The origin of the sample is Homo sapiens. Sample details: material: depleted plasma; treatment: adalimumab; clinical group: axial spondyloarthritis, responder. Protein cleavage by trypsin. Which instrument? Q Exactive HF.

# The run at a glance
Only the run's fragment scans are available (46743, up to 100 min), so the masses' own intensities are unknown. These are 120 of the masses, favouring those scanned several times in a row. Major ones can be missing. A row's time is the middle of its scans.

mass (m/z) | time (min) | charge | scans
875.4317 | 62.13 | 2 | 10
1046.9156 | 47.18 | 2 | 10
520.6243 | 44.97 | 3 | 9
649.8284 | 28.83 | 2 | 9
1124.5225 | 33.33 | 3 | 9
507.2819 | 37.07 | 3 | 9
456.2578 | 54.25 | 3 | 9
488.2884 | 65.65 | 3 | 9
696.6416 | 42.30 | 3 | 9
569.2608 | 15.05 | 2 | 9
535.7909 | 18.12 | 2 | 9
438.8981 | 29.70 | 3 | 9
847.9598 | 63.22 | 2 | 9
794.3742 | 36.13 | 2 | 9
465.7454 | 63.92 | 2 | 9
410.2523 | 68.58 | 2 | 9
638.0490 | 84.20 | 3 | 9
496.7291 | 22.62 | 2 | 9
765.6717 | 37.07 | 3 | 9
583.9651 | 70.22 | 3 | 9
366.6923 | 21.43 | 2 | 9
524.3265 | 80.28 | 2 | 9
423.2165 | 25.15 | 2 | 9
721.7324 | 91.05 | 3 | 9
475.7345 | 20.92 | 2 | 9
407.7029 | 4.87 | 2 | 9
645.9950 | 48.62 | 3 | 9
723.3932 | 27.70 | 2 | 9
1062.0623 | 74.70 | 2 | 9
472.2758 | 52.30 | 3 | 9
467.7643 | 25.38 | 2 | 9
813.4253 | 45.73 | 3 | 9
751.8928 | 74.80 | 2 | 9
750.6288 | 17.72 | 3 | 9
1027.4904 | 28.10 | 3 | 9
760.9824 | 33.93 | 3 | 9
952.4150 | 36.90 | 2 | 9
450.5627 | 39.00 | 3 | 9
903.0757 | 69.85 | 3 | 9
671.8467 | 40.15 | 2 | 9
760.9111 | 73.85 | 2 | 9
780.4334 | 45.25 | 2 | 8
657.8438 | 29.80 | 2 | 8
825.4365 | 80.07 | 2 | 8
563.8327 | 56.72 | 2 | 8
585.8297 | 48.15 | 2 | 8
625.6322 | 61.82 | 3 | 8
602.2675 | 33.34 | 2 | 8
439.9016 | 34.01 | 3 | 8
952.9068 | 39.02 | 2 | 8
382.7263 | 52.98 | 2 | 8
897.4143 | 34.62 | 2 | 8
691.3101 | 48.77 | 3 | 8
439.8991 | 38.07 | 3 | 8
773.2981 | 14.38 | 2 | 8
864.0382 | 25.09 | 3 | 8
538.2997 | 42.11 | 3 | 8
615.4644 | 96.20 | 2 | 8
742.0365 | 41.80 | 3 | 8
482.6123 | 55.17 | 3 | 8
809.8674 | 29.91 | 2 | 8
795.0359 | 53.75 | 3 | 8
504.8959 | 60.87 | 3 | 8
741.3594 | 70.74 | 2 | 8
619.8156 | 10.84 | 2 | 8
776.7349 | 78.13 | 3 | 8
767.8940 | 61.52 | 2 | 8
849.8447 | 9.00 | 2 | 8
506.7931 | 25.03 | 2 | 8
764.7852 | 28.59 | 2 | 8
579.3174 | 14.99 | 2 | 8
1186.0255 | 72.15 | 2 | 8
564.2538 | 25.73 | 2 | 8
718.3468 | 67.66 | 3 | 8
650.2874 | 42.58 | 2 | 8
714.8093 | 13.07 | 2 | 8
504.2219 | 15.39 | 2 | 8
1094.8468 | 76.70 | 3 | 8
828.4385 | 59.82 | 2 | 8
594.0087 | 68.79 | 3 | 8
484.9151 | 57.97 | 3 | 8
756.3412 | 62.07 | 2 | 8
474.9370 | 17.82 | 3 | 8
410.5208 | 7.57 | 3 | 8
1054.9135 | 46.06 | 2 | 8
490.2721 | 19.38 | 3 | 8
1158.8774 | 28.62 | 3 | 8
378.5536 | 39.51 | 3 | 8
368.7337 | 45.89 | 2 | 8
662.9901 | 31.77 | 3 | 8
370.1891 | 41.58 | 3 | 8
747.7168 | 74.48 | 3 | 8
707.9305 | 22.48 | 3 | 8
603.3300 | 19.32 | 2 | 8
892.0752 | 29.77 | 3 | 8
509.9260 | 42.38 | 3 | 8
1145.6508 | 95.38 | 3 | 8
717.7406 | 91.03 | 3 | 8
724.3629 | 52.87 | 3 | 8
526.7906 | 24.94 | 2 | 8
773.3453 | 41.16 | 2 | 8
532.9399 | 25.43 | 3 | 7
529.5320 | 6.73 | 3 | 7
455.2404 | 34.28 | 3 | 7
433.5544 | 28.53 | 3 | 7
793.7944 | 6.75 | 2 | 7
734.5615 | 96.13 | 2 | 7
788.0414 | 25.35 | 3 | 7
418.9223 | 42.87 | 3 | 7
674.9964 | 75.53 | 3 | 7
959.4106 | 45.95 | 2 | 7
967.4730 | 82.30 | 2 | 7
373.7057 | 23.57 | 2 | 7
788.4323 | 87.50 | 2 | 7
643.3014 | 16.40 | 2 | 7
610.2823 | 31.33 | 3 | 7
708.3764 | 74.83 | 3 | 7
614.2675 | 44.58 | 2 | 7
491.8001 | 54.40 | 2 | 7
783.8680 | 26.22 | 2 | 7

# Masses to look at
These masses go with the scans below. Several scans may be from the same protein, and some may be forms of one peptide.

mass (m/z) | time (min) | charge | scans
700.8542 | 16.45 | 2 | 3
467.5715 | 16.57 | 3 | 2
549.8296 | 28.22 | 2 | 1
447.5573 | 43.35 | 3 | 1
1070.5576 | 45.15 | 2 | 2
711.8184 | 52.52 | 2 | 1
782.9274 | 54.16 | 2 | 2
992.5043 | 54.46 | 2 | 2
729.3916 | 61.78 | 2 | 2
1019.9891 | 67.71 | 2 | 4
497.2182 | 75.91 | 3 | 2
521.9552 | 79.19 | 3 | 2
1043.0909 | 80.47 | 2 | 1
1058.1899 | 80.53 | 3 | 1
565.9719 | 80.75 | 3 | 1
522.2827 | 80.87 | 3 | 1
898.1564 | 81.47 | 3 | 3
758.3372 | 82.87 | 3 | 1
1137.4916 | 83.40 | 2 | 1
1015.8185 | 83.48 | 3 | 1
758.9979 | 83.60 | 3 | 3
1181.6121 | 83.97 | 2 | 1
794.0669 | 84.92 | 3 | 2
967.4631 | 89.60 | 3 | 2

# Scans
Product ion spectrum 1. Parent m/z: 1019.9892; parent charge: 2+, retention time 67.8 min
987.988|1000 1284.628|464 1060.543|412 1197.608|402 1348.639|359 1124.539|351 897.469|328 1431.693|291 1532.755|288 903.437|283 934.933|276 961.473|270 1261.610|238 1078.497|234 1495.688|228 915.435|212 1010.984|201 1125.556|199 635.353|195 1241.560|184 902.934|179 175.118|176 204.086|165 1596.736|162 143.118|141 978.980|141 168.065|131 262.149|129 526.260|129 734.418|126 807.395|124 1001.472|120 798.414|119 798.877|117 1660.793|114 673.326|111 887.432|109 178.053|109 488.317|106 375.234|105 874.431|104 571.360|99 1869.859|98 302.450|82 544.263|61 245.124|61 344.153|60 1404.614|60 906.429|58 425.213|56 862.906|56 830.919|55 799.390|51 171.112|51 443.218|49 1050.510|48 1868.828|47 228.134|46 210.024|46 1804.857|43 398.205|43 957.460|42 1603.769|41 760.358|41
Candidate: AVGSGATFSHYYYM(+15.99)ILSR, probability 99%
From: Complement C4-A (C4A, P0C0L4) (or a close relative)
Peaks accounted for: 143.118: a2, 171.112: b2, 175.118: y1, 228.134: b3, 245.124: y2-NH3, 262.149: y2, 375.234: y3, 425.213: b6-H2O, 443.218: b6, 488.317: y4, 526.260: b7-H2O, 544.263: b7, 635.353: y5, 673.326: b8-H2O, 734.418: y6-CH4SO, 760.358: b9-H2O, 798.414: y6, 798.877: y12(2+), 862.906: y14(2+), 887.432: a10, 902.934: y16-CH4SO(2+), 903.437: y16-CH4SO(2+) 13C, 906.429: y15(2+), 915.435: b10, 934.933: y16(2+), 961.473: y7, 987.988: parent-CH4SO(2+), 1010.984: parent-H2O(2+), 1060.543: y8-CH4SO, 1078.497: b11, 1124.539: y8, 1197.608: y9-CH4SO, 1241.560: b12, 1261.610: y9, 1284.628: y10-CH4SO, 1348.639: y10, 1404.614: b13, 1431.693: y11-CH4SO, 1495.688: y11, 1532.755: y12-CH4SO, 1596.736: y12, 1804.857: y16-CH4SO, 1868.828: y16

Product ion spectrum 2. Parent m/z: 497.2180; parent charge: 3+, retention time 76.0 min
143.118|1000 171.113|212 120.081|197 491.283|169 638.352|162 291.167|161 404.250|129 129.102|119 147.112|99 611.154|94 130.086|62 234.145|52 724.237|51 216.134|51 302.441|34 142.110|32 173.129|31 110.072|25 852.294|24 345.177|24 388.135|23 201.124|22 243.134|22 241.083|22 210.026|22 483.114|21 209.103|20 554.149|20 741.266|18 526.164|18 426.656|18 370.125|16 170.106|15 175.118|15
Candidate: GLEEELQFSLGSK and an iron(III) ion in place of three protons (+52.911 Da), position not fixed by the fragments, probability 90%
From: Complement C4-A (C4A, P0C0L4) (or a close relative)
Peaks accounted for: 120.081: imm(F), 129.102: y1-H2O, 130.086: y1-NH3, 143.118: a2, 147.112: y1, 171.113: b2, 173.129: int SL-CO, 201.124: int SL, 216.134: y2-H2O, 234.145: y2, 243.134: int EL, 291.167: y3, 345.177: int SLGS, 404.250: y4, 491.283: y5, 611.154: b5, 638.352: y6, 724.237: b6, 852.294: b7

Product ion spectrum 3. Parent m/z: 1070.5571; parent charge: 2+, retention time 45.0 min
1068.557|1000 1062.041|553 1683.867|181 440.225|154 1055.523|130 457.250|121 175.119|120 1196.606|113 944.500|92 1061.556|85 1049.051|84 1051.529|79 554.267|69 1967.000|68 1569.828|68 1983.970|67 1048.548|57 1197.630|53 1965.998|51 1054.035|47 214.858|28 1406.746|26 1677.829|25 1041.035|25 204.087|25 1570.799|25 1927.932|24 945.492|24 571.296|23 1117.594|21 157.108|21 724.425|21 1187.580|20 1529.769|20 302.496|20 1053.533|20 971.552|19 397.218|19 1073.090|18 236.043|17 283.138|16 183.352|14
Candidate: RGHLFLQTDQPIYNPGQR, probability 99%
From: Complement C4-A (C4A, P0C0L4) (or a close relative)
Peaks accounted for: 157.108: y1-H2O, 175.119: y1, 283.138: int PGQ, 440.225: y4-NH3, 457.250: y4, 554.267: y5-NH3, 571.296: y5, 724.425: b6, 944.500: y8, 1051.529: b9-NH3, 1055.523: y9-NH3, 1061.556: parent-H2O(2+), 1062.041: parent-NH3(2+), 1068.557: b9, 1187.580: y10, 1196.606: b10, 1406.746: b12, 1529.769: y13, 1569.828: b13, 1683.867: b14, 1965.998: b17, 1967.000: y17-NH3, 1983.970: y17

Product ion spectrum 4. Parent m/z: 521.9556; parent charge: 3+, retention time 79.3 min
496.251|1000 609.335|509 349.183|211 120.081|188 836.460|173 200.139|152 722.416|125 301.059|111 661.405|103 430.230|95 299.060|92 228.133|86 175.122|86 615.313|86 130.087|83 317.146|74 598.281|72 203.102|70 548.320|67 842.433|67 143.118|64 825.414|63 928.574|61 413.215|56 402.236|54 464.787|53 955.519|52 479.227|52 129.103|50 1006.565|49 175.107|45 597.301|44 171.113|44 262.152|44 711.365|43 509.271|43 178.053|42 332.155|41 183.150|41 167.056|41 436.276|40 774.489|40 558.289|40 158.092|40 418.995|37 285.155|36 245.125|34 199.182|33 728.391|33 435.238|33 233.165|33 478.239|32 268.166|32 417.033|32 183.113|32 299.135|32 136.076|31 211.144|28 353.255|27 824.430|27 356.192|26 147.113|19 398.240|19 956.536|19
Candidate: TTNIQGINLLFSSR, probability 99%
From: Complement C4-A (C4A, P0C0L4) (or a close relative)
Peaks accounted for: 120.081: imm(F), 143.118: int GI-CO, 158.092: y1-NH3, 171.113: int GI, 175.107: a2, 175.122: y1, 200.139: int NI-CO, 203.102: b2, 228.133: int NI, 245.125: y2-NH3, 262.152: y2, 285.155: int GIN, 299.135: b3-H2O, 317.146: b3, 332.155: y3-NH3, 349.183: y3, 356.192: int NIQ, 398.240: int GINL, 402.236: a4, 413.215: int NIQG, 430.230: b4, 478.239: y4-H2O, 479.227: y4-NH3, 496.251: y4, 558.289: b5, 597.301: b6-H2O, 598.281: b6-NH3, 609.335: y5, 615.313: b6, 711.365: b7-NH3, 722.416: y6, 728.391: b7, 824.430: b8-H2O, 825.414: b8-NH3, 836.460: y7, 842.433: b8, 955.519: b9, 1006.565: y9

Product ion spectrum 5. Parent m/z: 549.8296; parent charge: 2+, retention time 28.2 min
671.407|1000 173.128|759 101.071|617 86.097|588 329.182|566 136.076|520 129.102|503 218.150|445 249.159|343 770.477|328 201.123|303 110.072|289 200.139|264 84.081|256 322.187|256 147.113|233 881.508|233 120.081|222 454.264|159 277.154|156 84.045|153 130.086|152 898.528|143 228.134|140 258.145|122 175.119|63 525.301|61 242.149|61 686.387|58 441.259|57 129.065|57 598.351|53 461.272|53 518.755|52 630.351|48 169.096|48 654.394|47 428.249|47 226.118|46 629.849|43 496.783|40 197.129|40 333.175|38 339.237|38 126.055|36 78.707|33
Candidate: SLQVPLKDAK, probability 99%
From: Complement C4-A (C4A, P0C0L4) (or a close relative)
Peaks accounted for: 84.045: imm(Q-NH3), 84.081: imm(K-NH3), 86.097: imm(L/I), 101.071: imm(Q), 129.102: y1-H2O, 130.086: y1-NH3, 147.113: y1, 173.128: a2, 197.129: int VP, 200.139: y2-H2O, 201.123: b2, 218.150: y2, 228.134: int QV, 242.149: int LQ, 329.182: b3, 333.175: y3, 339.237: int PLK, 428.249: b4, 441.259: b8(2+), 454.264: int PLKD, 461.272: y4, 525.301: b5, 671.407: y6, 770.477: y7, 881.508: b8, 898.528: y8

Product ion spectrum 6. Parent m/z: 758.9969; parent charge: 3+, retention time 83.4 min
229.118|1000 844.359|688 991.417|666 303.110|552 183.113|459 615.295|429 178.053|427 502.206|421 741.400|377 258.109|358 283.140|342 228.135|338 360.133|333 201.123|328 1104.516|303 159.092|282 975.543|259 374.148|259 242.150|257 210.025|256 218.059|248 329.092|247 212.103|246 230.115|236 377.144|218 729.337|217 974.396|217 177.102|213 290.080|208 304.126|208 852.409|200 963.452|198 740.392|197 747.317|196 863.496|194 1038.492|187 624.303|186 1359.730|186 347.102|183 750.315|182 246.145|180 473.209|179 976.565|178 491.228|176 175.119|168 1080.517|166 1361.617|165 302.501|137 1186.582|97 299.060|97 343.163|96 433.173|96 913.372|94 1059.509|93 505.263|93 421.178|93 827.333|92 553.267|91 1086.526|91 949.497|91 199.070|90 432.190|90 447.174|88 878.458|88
Candidate: AAC(+57.02)AQLNDFLQEYGTQ(+0.98)GC(+57.02)QV isolated at M+1, probability 90%
From: Complement C4-A (C4A, P0C0L4) (or a close relative)
Peaks accounted for: 228.135: y2-H2O, 229.118: y2-NH3, 246.145: y2, 303.110: b3, 343.163: int LND, 347.102: int Q(+0.98)GC(+57.02), 360.133: int C(+57.02)AQ, 374.148: b4, 377.144: int NDF, 502.206: b5, 615.295: b6, 729.337: b7, 750.315: y7, 827.333: b8-NH3, 844.359: b8, 913.372: y8, 974.396: b9-NH3, 991.417: b9, 1104.516: b10, 1361.617: b12

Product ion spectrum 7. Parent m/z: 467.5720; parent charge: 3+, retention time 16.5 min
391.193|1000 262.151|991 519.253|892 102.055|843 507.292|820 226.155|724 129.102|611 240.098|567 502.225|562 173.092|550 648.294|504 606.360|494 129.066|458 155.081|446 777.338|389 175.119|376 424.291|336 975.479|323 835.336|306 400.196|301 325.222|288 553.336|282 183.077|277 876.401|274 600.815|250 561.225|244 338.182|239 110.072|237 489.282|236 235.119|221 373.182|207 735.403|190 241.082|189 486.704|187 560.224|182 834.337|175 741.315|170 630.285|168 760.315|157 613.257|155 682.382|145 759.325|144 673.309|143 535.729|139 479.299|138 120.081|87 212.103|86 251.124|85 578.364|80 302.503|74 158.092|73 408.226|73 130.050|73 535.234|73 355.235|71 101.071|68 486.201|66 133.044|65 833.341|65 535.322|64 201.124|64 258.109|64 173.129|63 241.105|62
Candidate: EAPKVVEEQESR, probability 99%
From: Complement C4-A (C4A, P0C0L4) (or a close relative)
Peaks accounted for: 101.071: imm(Q), 102.055: a1, 158.092: y1-NH3, 173.092: a2, 175.119: y1, 183.077: b2-H2O, 226.155: int PK, 240.098: int EQ-H2O, 251.124: y4-H2O(2+), 258.109: int EQ, 262.151: y2, 325.222: int PKV, 373.182: y3-H2O, 391.193: y3, 408.226: b4-H2O, 424.291: int PKVV, 502.225: y4-NH3, 507.292: b5-H2O, 519.253: y4, 553.336: int PKVVE, 600.815: y10(2+), 606.360: b6-H2O, 630.285: y5-H2O, 648.294: y5, 682.382: int PKVVEE, 735.403: b7-H2O, 759.325: y6-H2O, 760.315: y6-NH3, 777.338: y6, 876.401: y7, 975.479: y8

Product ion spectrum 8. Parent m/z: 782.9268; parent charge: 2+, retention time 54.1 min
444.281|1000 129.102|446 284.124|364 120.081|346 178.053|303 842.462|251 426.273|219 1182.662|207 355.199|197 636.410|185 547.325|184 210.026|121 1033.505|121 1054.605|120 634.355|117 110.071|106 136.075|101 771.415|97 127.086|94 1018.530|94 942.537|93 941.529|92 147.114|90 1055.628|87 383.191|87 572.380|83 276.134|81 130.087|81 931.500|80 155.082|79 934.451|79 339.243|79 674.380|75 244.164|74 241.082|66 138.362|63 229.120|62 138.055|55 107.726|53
Candidate: GPEVQLVAHSPW(+3.99)LK, probability 85%
From: Complement C4-A (C4A, P0C0L4) (or a close relative)
Peaks accounted for: 110.071: imm(H), 127.086: a2, 129.102: y1-H2O, 130.087: y1-NH3, 147.114: y1, 155.082: b2, 284.124: b3, 355.199: a4, 383.191: b4, 547.325: y4, 634.355: y5, 771.415: y6, 842.462: y7, 931.500: b9, 941.529: y8, 942.537: y8 13C, 1018.530: b10, 1054.605: y9, 1182.662: y10

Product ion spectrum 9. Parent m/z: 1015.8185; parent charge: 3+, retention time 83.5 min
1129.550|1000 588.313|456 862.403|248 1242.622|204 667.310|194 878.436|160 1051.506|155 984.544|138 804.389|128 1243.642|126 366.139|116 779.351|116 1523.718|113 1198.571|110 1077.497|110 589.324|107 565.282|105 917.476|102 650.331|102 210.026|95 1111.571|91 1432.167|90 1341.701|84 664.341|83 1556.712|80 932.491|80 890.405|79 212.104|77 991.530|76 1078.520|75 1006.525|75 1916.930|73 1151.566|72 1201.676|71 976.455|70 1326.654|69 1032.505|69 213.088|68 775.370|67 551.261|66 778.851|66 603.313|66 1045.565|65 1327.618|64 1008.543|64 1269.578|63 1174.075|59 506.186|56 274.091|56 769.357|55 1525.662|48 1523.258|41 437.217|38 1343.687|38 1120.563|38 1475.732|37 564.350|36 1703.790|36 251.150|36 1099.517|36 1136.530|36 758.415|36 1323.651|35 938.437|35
Candidate: KEVYM(+15.99)PSSIFQDDFVIPDISEPGTWK isolated at M+1, probability 60%; or KEVYM(+15.99)PSSIFQ(+0.98)DDFVIPDISEPGTWK, probability 30%
Either deamidation, or the instrument picked a heavier isotope.
From: Complement C4-A (C4A, P0C0L4) (or a close relative)
Peaks accounted for under the best match: 213.088: int PD, 506.186: int FQDD, 565.282: y10(2+), 588.313: y5, 603.313: b5-CH4SO, 667.310: b5, 778.851: b13(2+), 779.351: b13(2+) 13C, 804.389: y7, 917.476: y8, 938.437: b8, 1032.505: y9, 1051.506: b9, 1129.550: y10, 1198.571: b10, 1242.622: y11, 1326.654: b11, 1341.701: y12, 1556.712: b13, 1703.790: b14

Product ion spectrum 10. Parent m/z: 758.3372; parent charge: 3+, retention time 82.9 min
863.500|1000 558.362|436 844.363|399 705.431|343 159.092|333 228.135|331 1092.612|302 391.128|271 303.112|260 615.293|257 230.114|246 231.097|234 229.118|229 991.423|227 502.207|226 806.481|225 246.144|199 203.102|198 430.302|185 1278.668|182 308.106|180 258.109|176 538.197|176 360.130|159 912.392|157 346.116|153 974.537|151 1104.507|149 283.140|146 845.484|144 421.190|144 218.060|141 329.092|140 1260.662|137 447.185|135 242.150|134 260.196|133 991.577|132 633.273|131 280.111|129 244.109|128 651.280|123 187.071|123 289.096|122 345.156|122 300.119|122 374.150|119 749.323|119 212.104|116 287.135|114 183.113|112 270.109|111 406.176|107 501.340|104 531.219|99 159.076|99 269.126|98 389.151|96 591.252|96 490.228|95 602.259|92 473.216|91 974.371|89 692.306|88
Candidate: AAC(+57.02)AQLNDFLQEYGTQGC(+57.02)QV, probability 99%
From: Complement C4-A (C4A, P0C0L4) (or a close relative)
Peaks accounted for: 228.135: y2-H2O, 229.118: y2-NH3, 246.144: y2, 269.126: int GTQ-H2O, 287.135: int GTQ, 303.112: b3, 346.116: int QGC(+57.02), 360.130: int C(+57.02)AQ, 374.150: b4, 389.151: y3-NH3, 406.176: y3, 473.216: int C(+57.02)AQL, 490.228: int LNDF, 502.207: b5, 591.252: y5, 615.293: b6, 692.306: y6, 749.323: y7, 844.363: b8, 912.392: y8, 991.423: b9, 1104.507: b10

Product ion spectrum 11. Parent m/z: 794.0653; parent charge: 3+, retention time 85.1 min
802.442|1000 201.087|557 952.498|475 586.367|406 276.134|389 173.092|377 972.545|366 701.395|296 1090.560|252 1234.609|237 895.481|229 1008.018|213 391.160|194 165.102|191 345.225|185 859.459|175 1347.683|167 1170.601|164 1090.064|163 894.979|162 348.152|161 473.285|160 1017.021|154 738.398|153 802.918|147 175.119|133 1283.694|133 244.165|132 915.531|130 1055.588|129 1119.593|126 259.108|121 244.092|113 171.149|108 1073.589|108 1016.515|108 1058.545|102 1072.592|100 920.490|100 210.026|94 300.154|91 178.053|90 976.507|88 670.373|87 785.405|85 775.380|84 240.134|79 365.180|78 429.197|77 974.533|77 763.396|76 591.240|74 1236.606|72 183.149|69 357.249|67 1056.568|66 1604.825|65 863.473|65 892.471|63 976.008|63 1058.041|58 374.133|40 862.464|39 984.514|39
Candidate: AEFQDALEKLN(+0.98)M(+15.99)GITDLQGLR isolated at M+1, probability 90%
From: Complement C4-A (C4A, P0C0L4) (or a close relative)
Peaks accounted for: 173.092: a2, 175.119: y1, 201.087: b2, 244.092: int QD, 276.134: int FQ, 300.154: int DAL, 345.225: y3, 348.152: b3, 391.160: int FQD, 429.197: int DALE, 473.285: y4, 586.367: y5, 591.240: b5, 701.395: y6, 738.398: y13(2+), 785.405: y7-NH3, 802.442: y7, 802.918: y14(2+), 859.459: y15(2+), 894.979: y16(2+), 895.481: y16(2+) 13C, 915.531: y8, 920.490: y17-CH4SO(2+), 952.498: y17(2+), 972.545: y9, 1008.018: y18-NH3(2+), 1016.515: y18(2+), 1017.021: y18(2+) 13C, 1055.588: y10-CH4SO, 1090.064: y19(2+), 1090.560: y19(2+) 13C, 1119.593: y10, 1234.609: y11, 1283.694: y12-CH4SO, 1347.683: y12, 1604.825: y14

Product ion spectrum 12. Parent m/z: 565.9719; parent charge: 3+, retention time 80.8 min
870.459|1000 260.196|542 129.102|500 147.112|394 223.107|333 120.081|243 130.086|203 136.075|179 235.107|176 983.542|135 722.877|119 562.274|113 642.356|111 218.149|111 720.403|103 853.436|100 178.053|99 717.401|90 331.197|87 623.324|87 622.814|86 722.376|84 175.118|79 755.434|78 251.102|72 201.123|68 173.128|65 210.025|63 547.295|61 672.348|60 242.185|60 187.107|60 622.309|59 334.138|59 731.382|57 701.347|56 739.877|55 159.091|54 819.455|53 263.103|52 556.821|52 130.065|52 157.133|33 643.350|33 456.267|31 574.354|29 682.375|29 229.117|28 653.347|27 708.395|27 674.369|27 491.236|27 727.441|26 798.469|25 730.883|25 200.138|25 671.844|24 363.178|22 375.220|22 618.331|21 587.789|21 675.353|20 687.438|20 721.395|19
Candidate: no reliable match

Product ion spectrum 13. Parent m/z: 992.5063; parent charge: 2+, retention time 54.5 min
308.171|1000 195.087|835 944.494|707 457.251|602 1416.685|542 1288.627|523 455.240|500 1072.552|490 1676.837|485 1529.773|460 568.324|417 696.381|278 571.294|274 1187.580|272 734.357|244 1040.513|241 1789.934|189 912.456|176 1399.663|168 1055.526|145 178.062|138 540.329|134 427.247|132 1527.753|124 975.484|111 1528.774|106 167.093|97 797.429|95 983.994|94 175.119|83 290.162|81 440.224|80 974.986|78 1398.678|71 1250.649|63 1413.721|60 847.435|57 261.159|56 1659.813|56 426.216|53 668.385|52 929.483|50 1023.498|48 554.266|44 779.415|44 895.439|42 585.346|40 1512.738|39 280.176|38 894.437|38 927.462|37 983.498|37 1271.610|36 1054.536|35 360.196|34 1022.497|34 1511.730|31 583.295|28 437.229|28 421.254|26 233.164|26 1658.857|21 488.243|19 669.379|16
Relative to scan 3, this peptide measures about 156.10 Da lighter. The peaks in common include scan 3's y1, y4, y5, y8, y10 and y13. Moved by the same mass: that scan's b6 to 568.324 (b5 here), b9 to 912.456 (b8 here), b10 to 1040.513 (b9 here), b12 to 1250.649 (b11 here), b13 to 1413.721 (b12 here).
Candidate: GHLFLQTDQPIYNPGQR, probability 99%
From: Complement C4-A (C4A, P0C0L4) (or a close relative)
Peaks accounted for: 167.093: a2, 175.119: y1, 195.087: b2, 233.164: int LF-CO, 261.159: int LF, 280.176: a3, 290.162: b3-H2O, 308.171: b3, 360.196: y3, 427.247: a4, 437.229: b4-H2O, 440.224: y4-NH3, 455.240: b4, 457.251: y4, 540.329: a5, 554.266: y5-NH3, 568.324: b5, 571.294: y5, 668.385: a6, 696.381: b6, 734.357: y6, 779.415: b7-H2O, 797.429: b7, 847.435: y7, 894.437: b8-H2O, 895.439: b8-H2O 13C, 912.456: b8, 927.462: y8-NH3, 944.494: y8, 983.498: parent-H2O(2+), 983.994: parent-NH3(2+), 1022.497: b9-H2O, 1040.513: b9, 1055.526: y9-NH3, 1072.552: y9, 1187.580: y10, 1250.649: b11, 1271.610: y11-NH3, 1288.627: y11, 1398.678: y12-H2O, 1399.663: y12-NH3, 1413.721: b12, 1416.685: y12, 1512.738: y13-NH3, 1527.753: b13, 1529.773: y13, 1659.813: y14-NH3, 1676.837: y14, 1789.934: y15

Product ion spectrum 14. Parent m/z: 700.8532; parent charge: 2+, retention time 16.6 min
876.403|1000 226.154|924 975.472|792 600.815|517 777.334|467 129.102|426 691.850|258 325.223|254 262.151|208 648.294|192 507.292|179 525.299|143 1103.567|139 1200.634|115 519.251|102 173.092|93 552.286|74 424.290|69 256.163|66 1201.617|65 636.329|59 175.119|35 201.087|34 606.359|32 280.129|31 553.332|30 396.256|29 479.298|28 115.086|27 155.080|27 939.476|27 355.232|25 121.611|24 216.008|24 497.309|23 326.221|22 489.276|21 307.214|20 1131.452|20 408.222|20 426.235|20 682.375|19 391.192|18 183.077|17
The same neutral mass as scan 7, at another charge and at about the same time. The peaks in common include scan 7's y2, y3, y4, y5, y6, y7, y8 and y10(2+).
Candidate: EAPKVVEEQESR, probability 99%
From: Complement C4-A (C4A, P0C0L4) (or a close relative)
Peaks accounted for: 173.092: a2, 175.119: y1, 183.077: b2-H2O, 201.087: b2, 226.154: int PK, 262.151: y2, 280.129: b3-H2O, 325.223: int PKV, 391.192: y3, 408.222: b4-H2O, 424.290: int PKVV, 426.235: b4, 497.309: a5, 507.292: b5-H2O, 519.251: y4, 525.299: b5, 552.286: y9(2+), 553.332: int PKVVE, 600.815: y10(2+), 606.359: b6-H2O, 636.329: y11(2+), 648.294: y5, 682.375: int PKVVEE, 691.850: parent-H2O(2+), 777.334: y6, 876.403: y7, 975.472: y8, 1103.567: y9

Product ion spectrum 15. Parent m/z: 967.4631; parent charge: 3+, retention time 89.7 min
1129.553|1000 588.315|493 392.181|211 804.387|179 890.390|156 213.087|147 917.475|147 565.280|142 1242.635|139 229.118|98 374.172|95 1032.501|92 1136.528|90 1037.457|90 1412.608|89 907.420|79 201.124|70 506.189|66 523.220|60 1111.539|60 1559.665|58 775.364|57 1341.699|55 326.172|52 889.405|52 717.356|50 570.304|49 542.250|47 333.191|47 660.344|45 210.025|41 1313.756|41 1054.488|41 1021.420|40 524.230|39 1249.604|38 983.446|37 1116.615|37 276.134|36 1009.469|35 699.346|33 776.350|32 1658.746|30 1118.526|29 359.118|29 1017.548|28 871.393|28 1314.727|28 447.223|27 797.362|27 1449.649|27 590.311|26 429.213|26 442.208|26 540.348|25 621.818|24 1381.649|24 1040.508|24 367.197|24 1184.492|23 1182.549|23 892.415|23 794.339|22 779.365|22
Candidate: EVYMPSSIFQDDFVIPDISEPGTWK, probability 99%
From: Complement C4-A (C4A, P0C0L4) (or a close relative)
Peaks accounted for: 201.124: a2, 213.087: int PD, 229.118: b2, 276.134: int FQ, 326.172: int IPD, 333.191: y2, 359.118: int QDD, 374.172: b3-H2O, 392.181: b3, 442.208: int PGTW, 506.189: int FQDD, 523.220: b4, 565.280: y10(2+), 570.304: y5-H2O, 588.315: y5, 621.818: y11(2+), 699.346: y6-H2O, 717.356: y6, 794.339: b7, 804.387: y7, 889.405: b8-H2O, 907.420: b8, 917.475: y8, 1032.501: y9, 1054.488: b9, 1111.539: y10-H2O, 1129.553: y10, 1182.549: b10, 1242.635: y11, 1341.699: y12, 1412.608: b12, 1559.665: b13, 1658.746: b14

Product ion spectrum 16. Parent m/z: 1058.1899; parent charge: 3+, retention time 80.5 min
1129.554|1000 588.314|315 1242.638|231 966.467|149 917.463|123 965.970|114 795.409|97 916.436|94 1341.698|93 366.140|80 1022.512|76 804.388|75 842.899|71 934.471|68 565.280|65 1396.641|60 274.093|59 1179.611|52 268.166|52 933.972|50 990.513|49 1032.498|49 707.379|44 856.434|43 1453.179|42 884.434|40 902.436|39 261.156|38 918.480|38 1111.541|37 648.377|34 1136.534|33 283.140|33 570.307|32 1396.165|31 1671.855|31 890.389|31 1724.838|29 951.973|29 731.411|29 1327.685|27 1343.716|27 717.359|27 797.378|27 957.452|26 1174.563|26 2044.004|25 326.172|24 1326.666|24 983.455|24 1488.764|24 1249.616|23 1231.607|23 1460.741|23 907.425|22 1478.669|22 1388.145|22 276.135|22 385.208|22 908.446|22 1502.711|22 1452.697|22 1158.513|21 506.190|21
Compared with scan 15, the neutral mass is about 272.18 Da heavier. Recurring here: scan 15's y6, y7, y8, y9, y10, y10(2+), y11 and y12. Moved by the same mass: scan 15's b4 to 795.409 (b6 here), b8 to 1179.611 (b10 here), b9 to 1326.666 (b11 here).
Candidate: KKEVYM(+15.99)PSSIFQDDFVIPDISEPGTWK, probability 99%
From: Complement C4-A (C4A, P0C0L4) (or a close relative)
Peaks accounted for: 276.135: int FQ, 326.172: int IPD, 385.208: int PSSI, 506.190: int FQDD, 565.280: y10(2+), 570.307: y5-H2O, 588.314: y5, 648.377: b5, 717.359: y6, 731.411: b6-CH4SO, 795.409: b6, 804.388: y7, 842.899: b14(2+), 907.425: b15-H2O(2+), 916.436: b15(2+), 917.463: y8, 957.452: b16-NH3(2+), 965.970: b16(2+), 966.467: b16(2+) 13C, 1022.512: b17(2+), 1032.498: y9, 1111.541: y10-H2O, 1129.554: y10, 1179.611: b10, 1242.638: y11, 1326.666: b11, 1341.698: y12, 1488.764: y13, 2044.004: b17

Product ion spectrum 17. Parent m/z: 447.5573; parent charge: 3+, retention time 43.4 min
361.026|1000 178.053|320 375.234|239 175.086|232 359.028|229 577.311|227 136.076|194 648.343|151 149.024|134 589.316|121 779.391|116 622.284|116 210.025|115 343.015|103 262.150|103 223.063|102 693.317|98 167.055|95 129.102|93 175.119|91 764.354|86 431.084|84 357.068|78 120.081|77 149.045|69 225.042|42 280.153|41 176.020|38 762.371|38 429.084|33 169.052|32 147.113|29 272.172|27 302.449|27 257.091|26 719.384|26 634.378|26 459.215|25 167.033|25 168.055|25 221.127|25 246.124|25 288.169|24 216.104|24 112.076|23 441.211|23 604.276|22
Candidate: KADGSYAAW(+15.99)LSR, probability 90%
From: Complement C4-A (C4A, P0C0L4) (or a close relative)
Peaks accounted for: 136.076: imm(Y), 175.119: y1, 262.150: y2, 280.153: y4-H2O(2+), 375.234: y3, 441.211: b5-H2O, 459.215: b5, 577.311: y4, 604.276: b6-H2O, 622.284: b6, 648.343: y5, 693.317: b7, 719.384: y6, 764.354: b8

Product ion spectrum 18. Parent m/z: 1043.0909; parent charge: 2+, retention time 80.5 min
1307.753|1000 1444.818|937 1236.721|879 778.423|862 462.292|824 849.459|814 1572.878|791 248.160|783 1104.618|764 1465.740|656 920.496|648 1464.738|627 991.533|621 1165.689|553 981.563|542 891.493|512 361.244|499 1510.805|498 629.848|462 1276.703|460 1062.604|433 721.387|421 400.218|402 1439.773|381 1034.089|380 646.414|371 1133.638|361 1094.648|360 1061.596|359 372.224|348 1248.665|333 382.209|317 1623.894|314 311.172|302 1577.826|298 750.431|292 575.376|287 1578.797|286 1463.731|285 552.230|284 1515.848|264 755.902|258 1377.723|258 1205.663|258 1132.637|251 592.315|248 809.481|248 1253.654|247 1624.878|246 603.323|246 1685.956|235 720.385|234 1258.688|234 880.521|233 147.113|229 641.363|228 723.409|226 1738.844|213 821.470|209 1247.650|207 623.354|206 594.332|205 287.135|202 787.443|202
Candidate: ASAGLLGAHAAAITAYALTLTK, probability 99%
From: Complement C4-A (C4A, P0C0L4) (or a close relative)
Peaks accounted for: 147.113: y1, 248.160: y2, 287.135: b4, 361.244: y3, 372.224: a5, 382.209: b5-H2O, 400.218: b5, 462.292: y4, 575.376: y5, 594.332: b14-H2O(2+), 623.354: b8-H2O, 629.848: b15-H2O(2+), 641.363: b8, 646.414: y6, 720.385: b16(2+), 750.431: a9, 755.902: b17(2+), 778.423: b9, 809.481: y7, 821.470: a10, 849.459: b10, 880.521: y8, 920.496: b11, 981.563: y9, 991.533: b12, 1034.089: parent-H2O(2+), 1094.648: y10, 1104.618: b13, 1165.689: y11, 1205.663: b14, 1236.721: y12, 1258.688: b15-H2O, 1276.703: b15, 1307.753: y13, 1439.773: b16, 1444.818: y14, 1510.805: b17, 1515.848: y15, 1572.878: y16, 1623.894: b18, 1685.956: y17
Probable co-eluting peptide: AGAFC(+57.02)LSEDAGLGISSTASLR (2+), giving 721.387: y7, 891.493: y9, 1061.596: y11, 1132.637: y12, 1463.731: y15

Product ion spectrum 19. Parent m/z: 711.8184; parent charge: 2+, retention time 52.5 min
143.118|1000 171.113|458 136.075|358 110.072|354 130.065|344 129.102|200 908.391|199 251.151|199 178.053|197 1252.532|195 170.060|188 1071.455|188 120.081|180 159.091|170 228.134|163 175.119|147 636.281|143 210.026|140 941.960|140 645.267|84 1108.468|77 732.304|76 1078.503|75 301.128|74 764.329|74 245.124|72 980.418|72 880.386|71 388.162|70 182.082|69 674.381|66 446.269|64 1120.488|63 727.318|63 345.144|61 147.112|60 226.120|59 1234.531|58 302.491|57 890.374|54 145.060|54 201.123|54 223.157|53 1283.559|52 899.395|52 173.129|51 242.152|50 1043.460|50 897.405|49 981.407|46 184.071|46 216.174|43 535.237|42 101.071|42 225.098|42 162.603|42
Compared with scan 1, the neutral mass is about 616.34 Da lighter. Recurring here: scan 1's b2, b3 and b11. Moved by the same mass: that scan's y9 to 645.267 (y4 here), y10 to 732.304 (y5 here).
Candidate: AVGSGATFSHYYY, probability 99%
From: Complement C4-A (C4A, P0C0L4) (or a close relative)
Peaks accounted for: 110.072: imm(H), 120.081: imm(F), 136.075: imm(Y), 143.118: a2, 145.060: int GS, 171.113: b2, 182.082: y1, 225.098: int SH, 228.134: b3, 301.128: int HY, 345.144: y2, 388.162: int SHY, 645.267: y4, 732.304: y5, 980.418: y7, 1078.503: b11, 1108.468: y9, 1234.531: y11-H2O, 1252.532: y11

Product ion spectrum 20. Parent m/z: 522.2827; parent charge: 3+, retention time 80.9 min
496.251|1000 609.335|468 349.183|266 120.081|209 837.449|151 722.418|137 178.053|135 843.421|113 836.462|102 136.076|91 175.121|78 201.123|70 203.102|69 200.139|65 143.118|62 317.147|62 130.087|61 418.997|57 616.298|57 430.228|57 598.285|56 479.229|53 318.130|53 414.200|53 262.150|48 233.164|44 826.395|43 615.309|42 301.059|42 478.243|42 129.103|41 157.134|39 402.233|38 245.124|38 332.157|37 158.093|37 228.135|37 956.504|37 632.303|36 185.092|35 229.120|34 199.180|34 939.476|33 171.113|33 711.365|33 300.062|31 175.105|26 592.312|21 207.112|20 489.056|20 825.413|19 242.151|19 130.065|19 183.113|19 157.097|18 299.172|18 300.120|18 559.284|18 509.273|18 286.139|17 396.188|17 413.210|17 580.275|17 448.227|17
Against scan 4, the neutral mass is about 0.98 Da heavier. Shared peaks include scan 4's b4, y1, y2, y3, y4, y5, y6 and y7. Shifted by that mass: that scan's b6 to 616.298, b8 to 843.421, b9 to 956.504.
Candidate: TTNIQ(+0.98)GINLLFSSR, probability 70%; or TTNIQGIN(+0.98)LLFSSR, probability 15%; or TTN(+0.98)IQGINLLFSSR, probability 10%
The site of the modification is ambiguous.
From: Complement C4-A (C4A, P0C0L4) (or a close relative)
Peaks accounted for under the best match: 120.081: imm(F), 143.118: int GI-CO, 158.093: y1-NH3, 171.113: int GI, 175.105: a2, 175.121: y1, 185.092: b2-H2O, 200.139: int NI-CO, 203.102: b2, 228.135: int NI, 245.124: y2-NH3, 262.150: y2, 300.120: b3-NH3, 317.147: b3, 332.157: y3-NH3, 349.183: y3, 402.233: a4, 414.200: int NIQ(+0.98)G, 430.228: b4, 478.243: y4-H2O, 479.229: y4-NH3, 496.251: y4, 592.312: y5-NH3, 598.285: b6-H2O, 609.335: y5, 616.298: b6, 711.365: b7-H2O, 722.418: y6, 825.413: b8-H2O, 826.395: b8-NH3, 836.462: y7, 843.421: b8, 939.476: b9-NH3, 956.504: b9

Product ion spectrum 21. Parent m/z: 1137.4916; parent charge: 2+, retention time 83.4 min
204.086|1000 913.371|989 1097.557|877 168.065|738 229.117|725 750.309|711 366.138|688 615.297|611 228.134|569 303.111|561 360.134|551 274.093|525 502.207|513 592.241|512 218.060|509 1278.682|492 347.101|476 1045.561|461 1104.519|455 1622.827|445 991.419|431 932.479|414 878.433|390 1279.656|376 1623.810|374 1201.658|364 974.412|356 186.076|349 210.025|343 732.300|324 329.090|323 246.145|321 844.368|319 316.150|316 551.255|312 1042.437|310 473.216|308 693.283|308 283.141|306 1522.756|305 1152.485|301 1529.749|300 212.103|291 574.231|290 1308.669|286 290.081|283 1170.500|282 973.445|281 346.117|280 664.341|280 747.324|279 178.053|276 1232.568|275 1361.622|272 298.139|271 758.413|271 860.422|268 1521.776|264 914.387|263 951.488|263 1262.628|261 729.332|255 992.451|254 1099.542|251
Compared with scan 10, this peptide measures about 0.98 Da heavier. The peaks in common include scan 10's b3, b5, b6, b8, b9, b10 and y2. Moved by the same mass: scan 10's y5 to 592.241, y6 to 693.283, y7 to 750.309, y8 to 913.371.
Candidate: AAC(+57.02)AQLNDFLQEYGTQ(+0.98)GC(+57.02)QV, probability 98%
From: Complement C4-A (C4A, P0C0L4) (or a close relative)
Peaks accounted for: 228.134: y2-H2O, 229.117: y2-NH3, 246.145: y2, 303.111: b3, 346.117: int GC(+57.02)Q, 347.101: int Q(+0.98)GC(+57.02), 360.134: int C(+57.02)AQ, 473.216: int C(+57.02)AQL, 502.207: b5, 592.241: y5, 615.297: b6, 693.283: y6, 729.332: b7, 732.300: y7-H2O, 750.309: y7, 844.368: b8, 913.371: y8, 974.412: b9-NH3, 991.419: b9, 1104.519: b10, 1152.485: y10-H2O, 1232.568: b11, 1361.622: b12

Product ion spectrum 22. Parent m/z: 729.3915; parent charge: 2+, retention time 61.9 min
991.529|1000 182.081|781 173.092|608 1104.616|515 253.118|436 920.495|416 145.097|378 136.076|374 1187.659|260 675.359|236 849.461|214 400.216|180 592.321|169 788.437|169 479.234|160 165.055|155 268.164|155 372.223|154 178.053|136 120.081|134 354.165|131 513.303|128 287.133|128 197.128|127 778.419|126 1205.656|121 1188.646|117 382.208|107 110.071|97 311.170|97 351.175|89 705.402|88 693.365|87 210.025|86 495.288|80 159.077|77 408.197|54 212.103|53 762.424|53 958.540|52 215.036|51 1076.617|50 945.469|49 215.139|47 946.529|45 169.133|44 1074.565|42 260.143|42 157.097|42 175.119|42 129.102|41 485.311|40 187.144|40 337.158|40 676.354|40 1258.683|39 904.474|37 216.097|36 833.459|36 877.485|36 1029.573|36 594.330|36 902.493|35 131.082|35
Relative to scan 18, this peptide measures about 627.40 Da lighter. The peaks in common include scan 18's b4, b5, b9, b10, b11, b12, b13 and b14. Shifted by that mass: scan 18's y7 to 182.081 (y1 here), y8 to 253.118 (y2 here), y9 to 354.165 (y3 here), y16 to 945.469 (y10 here).
Candidate: ASAGLLGAHAAAITAY, probability 99%
From: Complement C4-A (C4A, P0C0L4) (or a close relative)
Peaks accounted for: 110.071: imm(H), 131.082: a2, 136.076: imm(Y), 145.097: int TA-CO, 159.077: b2, 173.092: int TA, 182.081: y1, 187.144: int IT-CO, 197.128: int IT-H2O, 212.103: b3-H2O, 215.139: int IT, 216.097: int SAG, 253.118: y2, 287.133: b4, 351.175: int AHAA, 354.165: y3, 372.223: a5, 382.208: b5-H2O, 400.216: b5, 485.311: a6, 495.288: b6-H2O, 513.303: b6, 594.330: b14-H2O(2+), 778.419: b9, 849.461: b10, 902.493: b11-H2O, 920.495: b11, 945.469: y10, 991.529: b12, 1076.617: a13, 1104.616: b13, 1187.659: b14-H2O, 1205.656: b14, 1258.683: b15-H2O

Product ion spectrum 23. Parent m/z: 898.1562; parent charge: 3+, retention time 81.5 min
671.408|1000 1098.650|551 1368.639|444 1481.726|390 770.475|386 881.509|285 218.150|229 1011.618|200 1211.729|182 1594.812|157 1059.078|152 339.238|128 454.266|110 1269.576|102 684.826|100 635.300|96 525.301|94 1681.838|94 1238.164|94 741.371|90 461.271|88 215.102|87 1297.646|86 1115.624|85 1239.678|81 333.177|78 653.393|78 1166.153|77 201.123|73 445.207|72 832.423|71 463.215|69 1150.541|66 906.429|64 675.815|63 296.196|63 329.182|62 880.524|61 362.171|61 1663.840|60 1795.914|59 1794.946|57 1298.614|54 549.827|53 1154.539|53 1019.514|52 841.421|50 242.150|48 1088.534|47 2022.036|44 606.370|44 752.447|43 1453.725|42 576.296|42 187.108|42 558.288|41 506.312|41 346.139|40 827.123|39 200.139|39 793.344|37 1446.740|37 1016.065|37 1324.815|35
Compared with scan 5, this peptide measures about 1593.80 Da heavier. The peaks in common include scan 5's y2, y3, y4, y6 and y7. Shifted by that mass, divided by the ion's charge: scan 5's b2 to 1794.946 (b16 here), b4 to 2022.036 (b18 here), b8(2+) to 1238.164 (b22(2+) here).
Candidate: VDFTLSSERDFALLSLQVPLKDAK, probability 99%
From: Complement C4-A (C4A, P0C0L4) (or a close relative)
Peaks accounted for: 187.108: a2, 200.139: y2-H2O, 201.123: y2-NH3, 215.102: b2, 218.150: y2, 242.150: int LQ, 329.182: int SLQ, 333.177: y3, 339.238: int PLK, 362.171: b3, 445.207: b4-H2O, 454.266: int PLKD, 461.271: y4, 463.215: b4, 506.312: y9(2+), 525.301: int PLKDA, 549.827: y10(2+), 558.288: b5-H2O, 576.296: b5, 606.370: y11(2+), 653.393: y6-H2O, 671.408: y6, 675.815: b12-H2O(2+), 684.826: b12(2+), 741.371: b13(2+), 770.475: y7, 832.423: b15-H2O(2+), 841.421: b15(2+), 880.524: y8-H2O, 881.509: y8-NH3, 1011.618: y9, 1059.078: y19(2+), 1098.650: y10, 1115.624: y20(2+), 1150.541: b10, 1166.153: y21(2+), 1211.729: y11, 1238.164: b22(2+), 1239.678: y22(2+), 1324.815: y12, 1368.639: b12, 1453.725: a13, 1481.726: b13, 1594.812: b14, 1663.840: b15-H2O, 1681.838: b15, 1794.946: b16, 2022.036: b18

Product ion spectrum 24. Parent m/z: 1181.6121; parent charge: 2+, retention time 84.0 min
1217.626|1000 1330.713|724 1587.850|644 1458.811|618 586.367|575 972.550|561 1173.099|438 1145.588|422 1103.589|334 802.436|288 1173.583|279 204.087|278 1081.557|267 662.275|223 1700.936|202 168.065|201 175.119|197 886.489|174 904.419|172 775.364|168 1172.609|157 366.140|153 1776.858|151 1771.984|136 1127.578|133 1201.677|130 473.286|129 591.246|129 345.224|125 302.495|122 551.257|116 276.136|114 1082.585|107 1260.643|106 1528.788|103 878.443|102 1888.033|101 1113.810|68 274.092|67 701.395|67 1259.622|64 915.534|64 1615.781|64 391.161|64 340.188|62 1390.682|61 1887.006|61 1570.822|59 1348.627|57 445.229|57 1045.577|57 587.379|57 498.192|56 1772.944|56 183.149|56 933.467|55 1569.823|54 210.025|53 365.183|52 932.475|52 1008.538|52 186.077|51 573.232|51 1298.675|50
Candidate: AEFQDALEKLNMGITDLQGLR, probability 99%
From: Complement C4-A (C4A, P0C0L4) (or a close relative)
Peaks accounted for: 175.119: y1, 276.136: int FQ, 345.224: y3, 391.161: int FQD, 473.286: y4, 573.232: b5-H2O, 586.367: y5, 591.246: b5, 662.275: b6, 701.395: y6, 775.364: b7, 802.436: y7, 886.489: y16(2+), 904.419: b8, 915.534: y8, 972.550: y9, 1081.557: y19(2+), 1103.589: y10, 1127.578: b10-H2O, 1145.588: b10, 1172.609: parent-H2O(2+), 1173.099: parent-NH3(2+), 1217.626: y11, 1259.622: b11, 1330.713: y12, 1390.682: b12, 1458.811: y13, 1569.823: y14-H2O, 1570.822: y14-NH3, 1587.850: y14, 1700.936: y15, 1771.984: y16, 1776.858: b16, 1887.006: y17

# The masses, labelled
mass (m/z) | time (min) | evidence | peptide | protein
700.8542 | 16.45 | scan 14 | EAPKVVEEQESR | C4A (or a close relative)
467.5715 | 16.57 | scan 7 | EAPKVVEEQESR | C4A (or a close relative)
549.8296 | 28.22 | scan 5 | SLQVPLKDAK | C4A (or a close relative)
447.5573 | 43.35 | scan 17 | KADGSYAAW(+15.99)LSR | C4A (or a close relative)
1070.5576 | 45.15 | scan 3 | RGHLFLQTDQPIYNPGQR | C4A (or a close relative)
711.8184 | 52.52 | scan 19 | AVGSGATFSHYYY | C4A (or a close relative)
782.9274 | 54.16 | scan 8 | GPEVQLVAHSPW(+3.99)LK | C4A (or a close relative)
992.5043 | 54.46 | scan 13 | GHLFLQTDQPIYNPGQR | C4A (or a close relative)
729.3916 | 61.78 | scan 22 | ASAGLLGAHAAAITAY | C4A (or a close relative)
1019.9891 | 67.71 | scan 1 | AVGSGATFSHYYYM(+15.99)ILSR | C4A (or a close relative)
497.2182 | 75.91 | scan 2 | GLEEELQFSLGSK and an iron(III) ion in place of three protons (+52.911 Da), position not fixed by the fragments | C4A (or a close relative)
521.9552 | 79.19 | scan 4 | TTNIQGINLLFSSR | C4A (or a close relative)
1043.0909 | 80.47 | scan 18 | ASAGLLGAHAAAITAYALTLTK | C4A (or a close relative)
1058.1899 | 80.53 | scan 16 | KKEVYM(+15.99)PSSIFQDDFVIPDISEPGTWK | C4A (or a close relative)
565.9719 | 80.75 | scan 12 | unknown | -
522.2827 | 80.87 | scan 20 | TTNIQ(+0.98)GINLLFSSR (site uncertain) | C4A (or a close relative)
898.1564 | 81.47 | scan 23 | VDFTLSSERDFALLSLQVPLKDAK | C4A (or a close relative)
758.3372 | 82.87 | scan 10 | AAC(+57.02)AQLNDFLQEYGTQGC(+57.02)QV | C4A (or a close relative)
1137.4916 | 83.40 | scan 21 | AAC(+57.02)AQLNDFLQEYGTQ(+0.98)GC(+57.02)QV | C4A (or a close relative)
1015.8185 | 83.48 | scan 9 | KEVYM(+15.99)PSSIFQDDFVIPDISEPGTWK isolated at M+1 (uncertain) | C4A (or a close relative)
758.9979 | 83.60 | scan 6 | AAC(+57.02)AQLNDFLQEYGTQ(+0.98)GC(+57.02)QV isolated at M+1 | C4A (or a close relative)
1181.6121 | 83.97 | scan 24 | AEFQDALEKLNMGITDLQGLR | C4A (or a close relative)
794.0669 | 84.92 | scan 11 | AEFQDALEKLN(+0.98)M(+15.99)GITDLQGLR isolated at M+1 | C4A (or a close relative)
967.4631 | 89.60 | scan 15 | EVYMPSSIFQDDFVIPDISEPGTWK | C4A (or a close relative)

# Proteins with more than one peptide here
- Scans 1, 2, 3, 4, 5, 6, 7, 8, 9, 10, 11, 13, 14, 15, 16, 17, 18, 19, 20, 21, 22, 23 and 24: 18 peptides of Complement C4-A (C4A, P0C0L4). These scans cover residues 72-95, 105-118, 124-155, 188-214, 317-337, 495-512, 1061-1072, 1183-1204, 1353-1365, 1454-1465 and 1725-1744 of its 1744 residues. Each could also come from a close relative.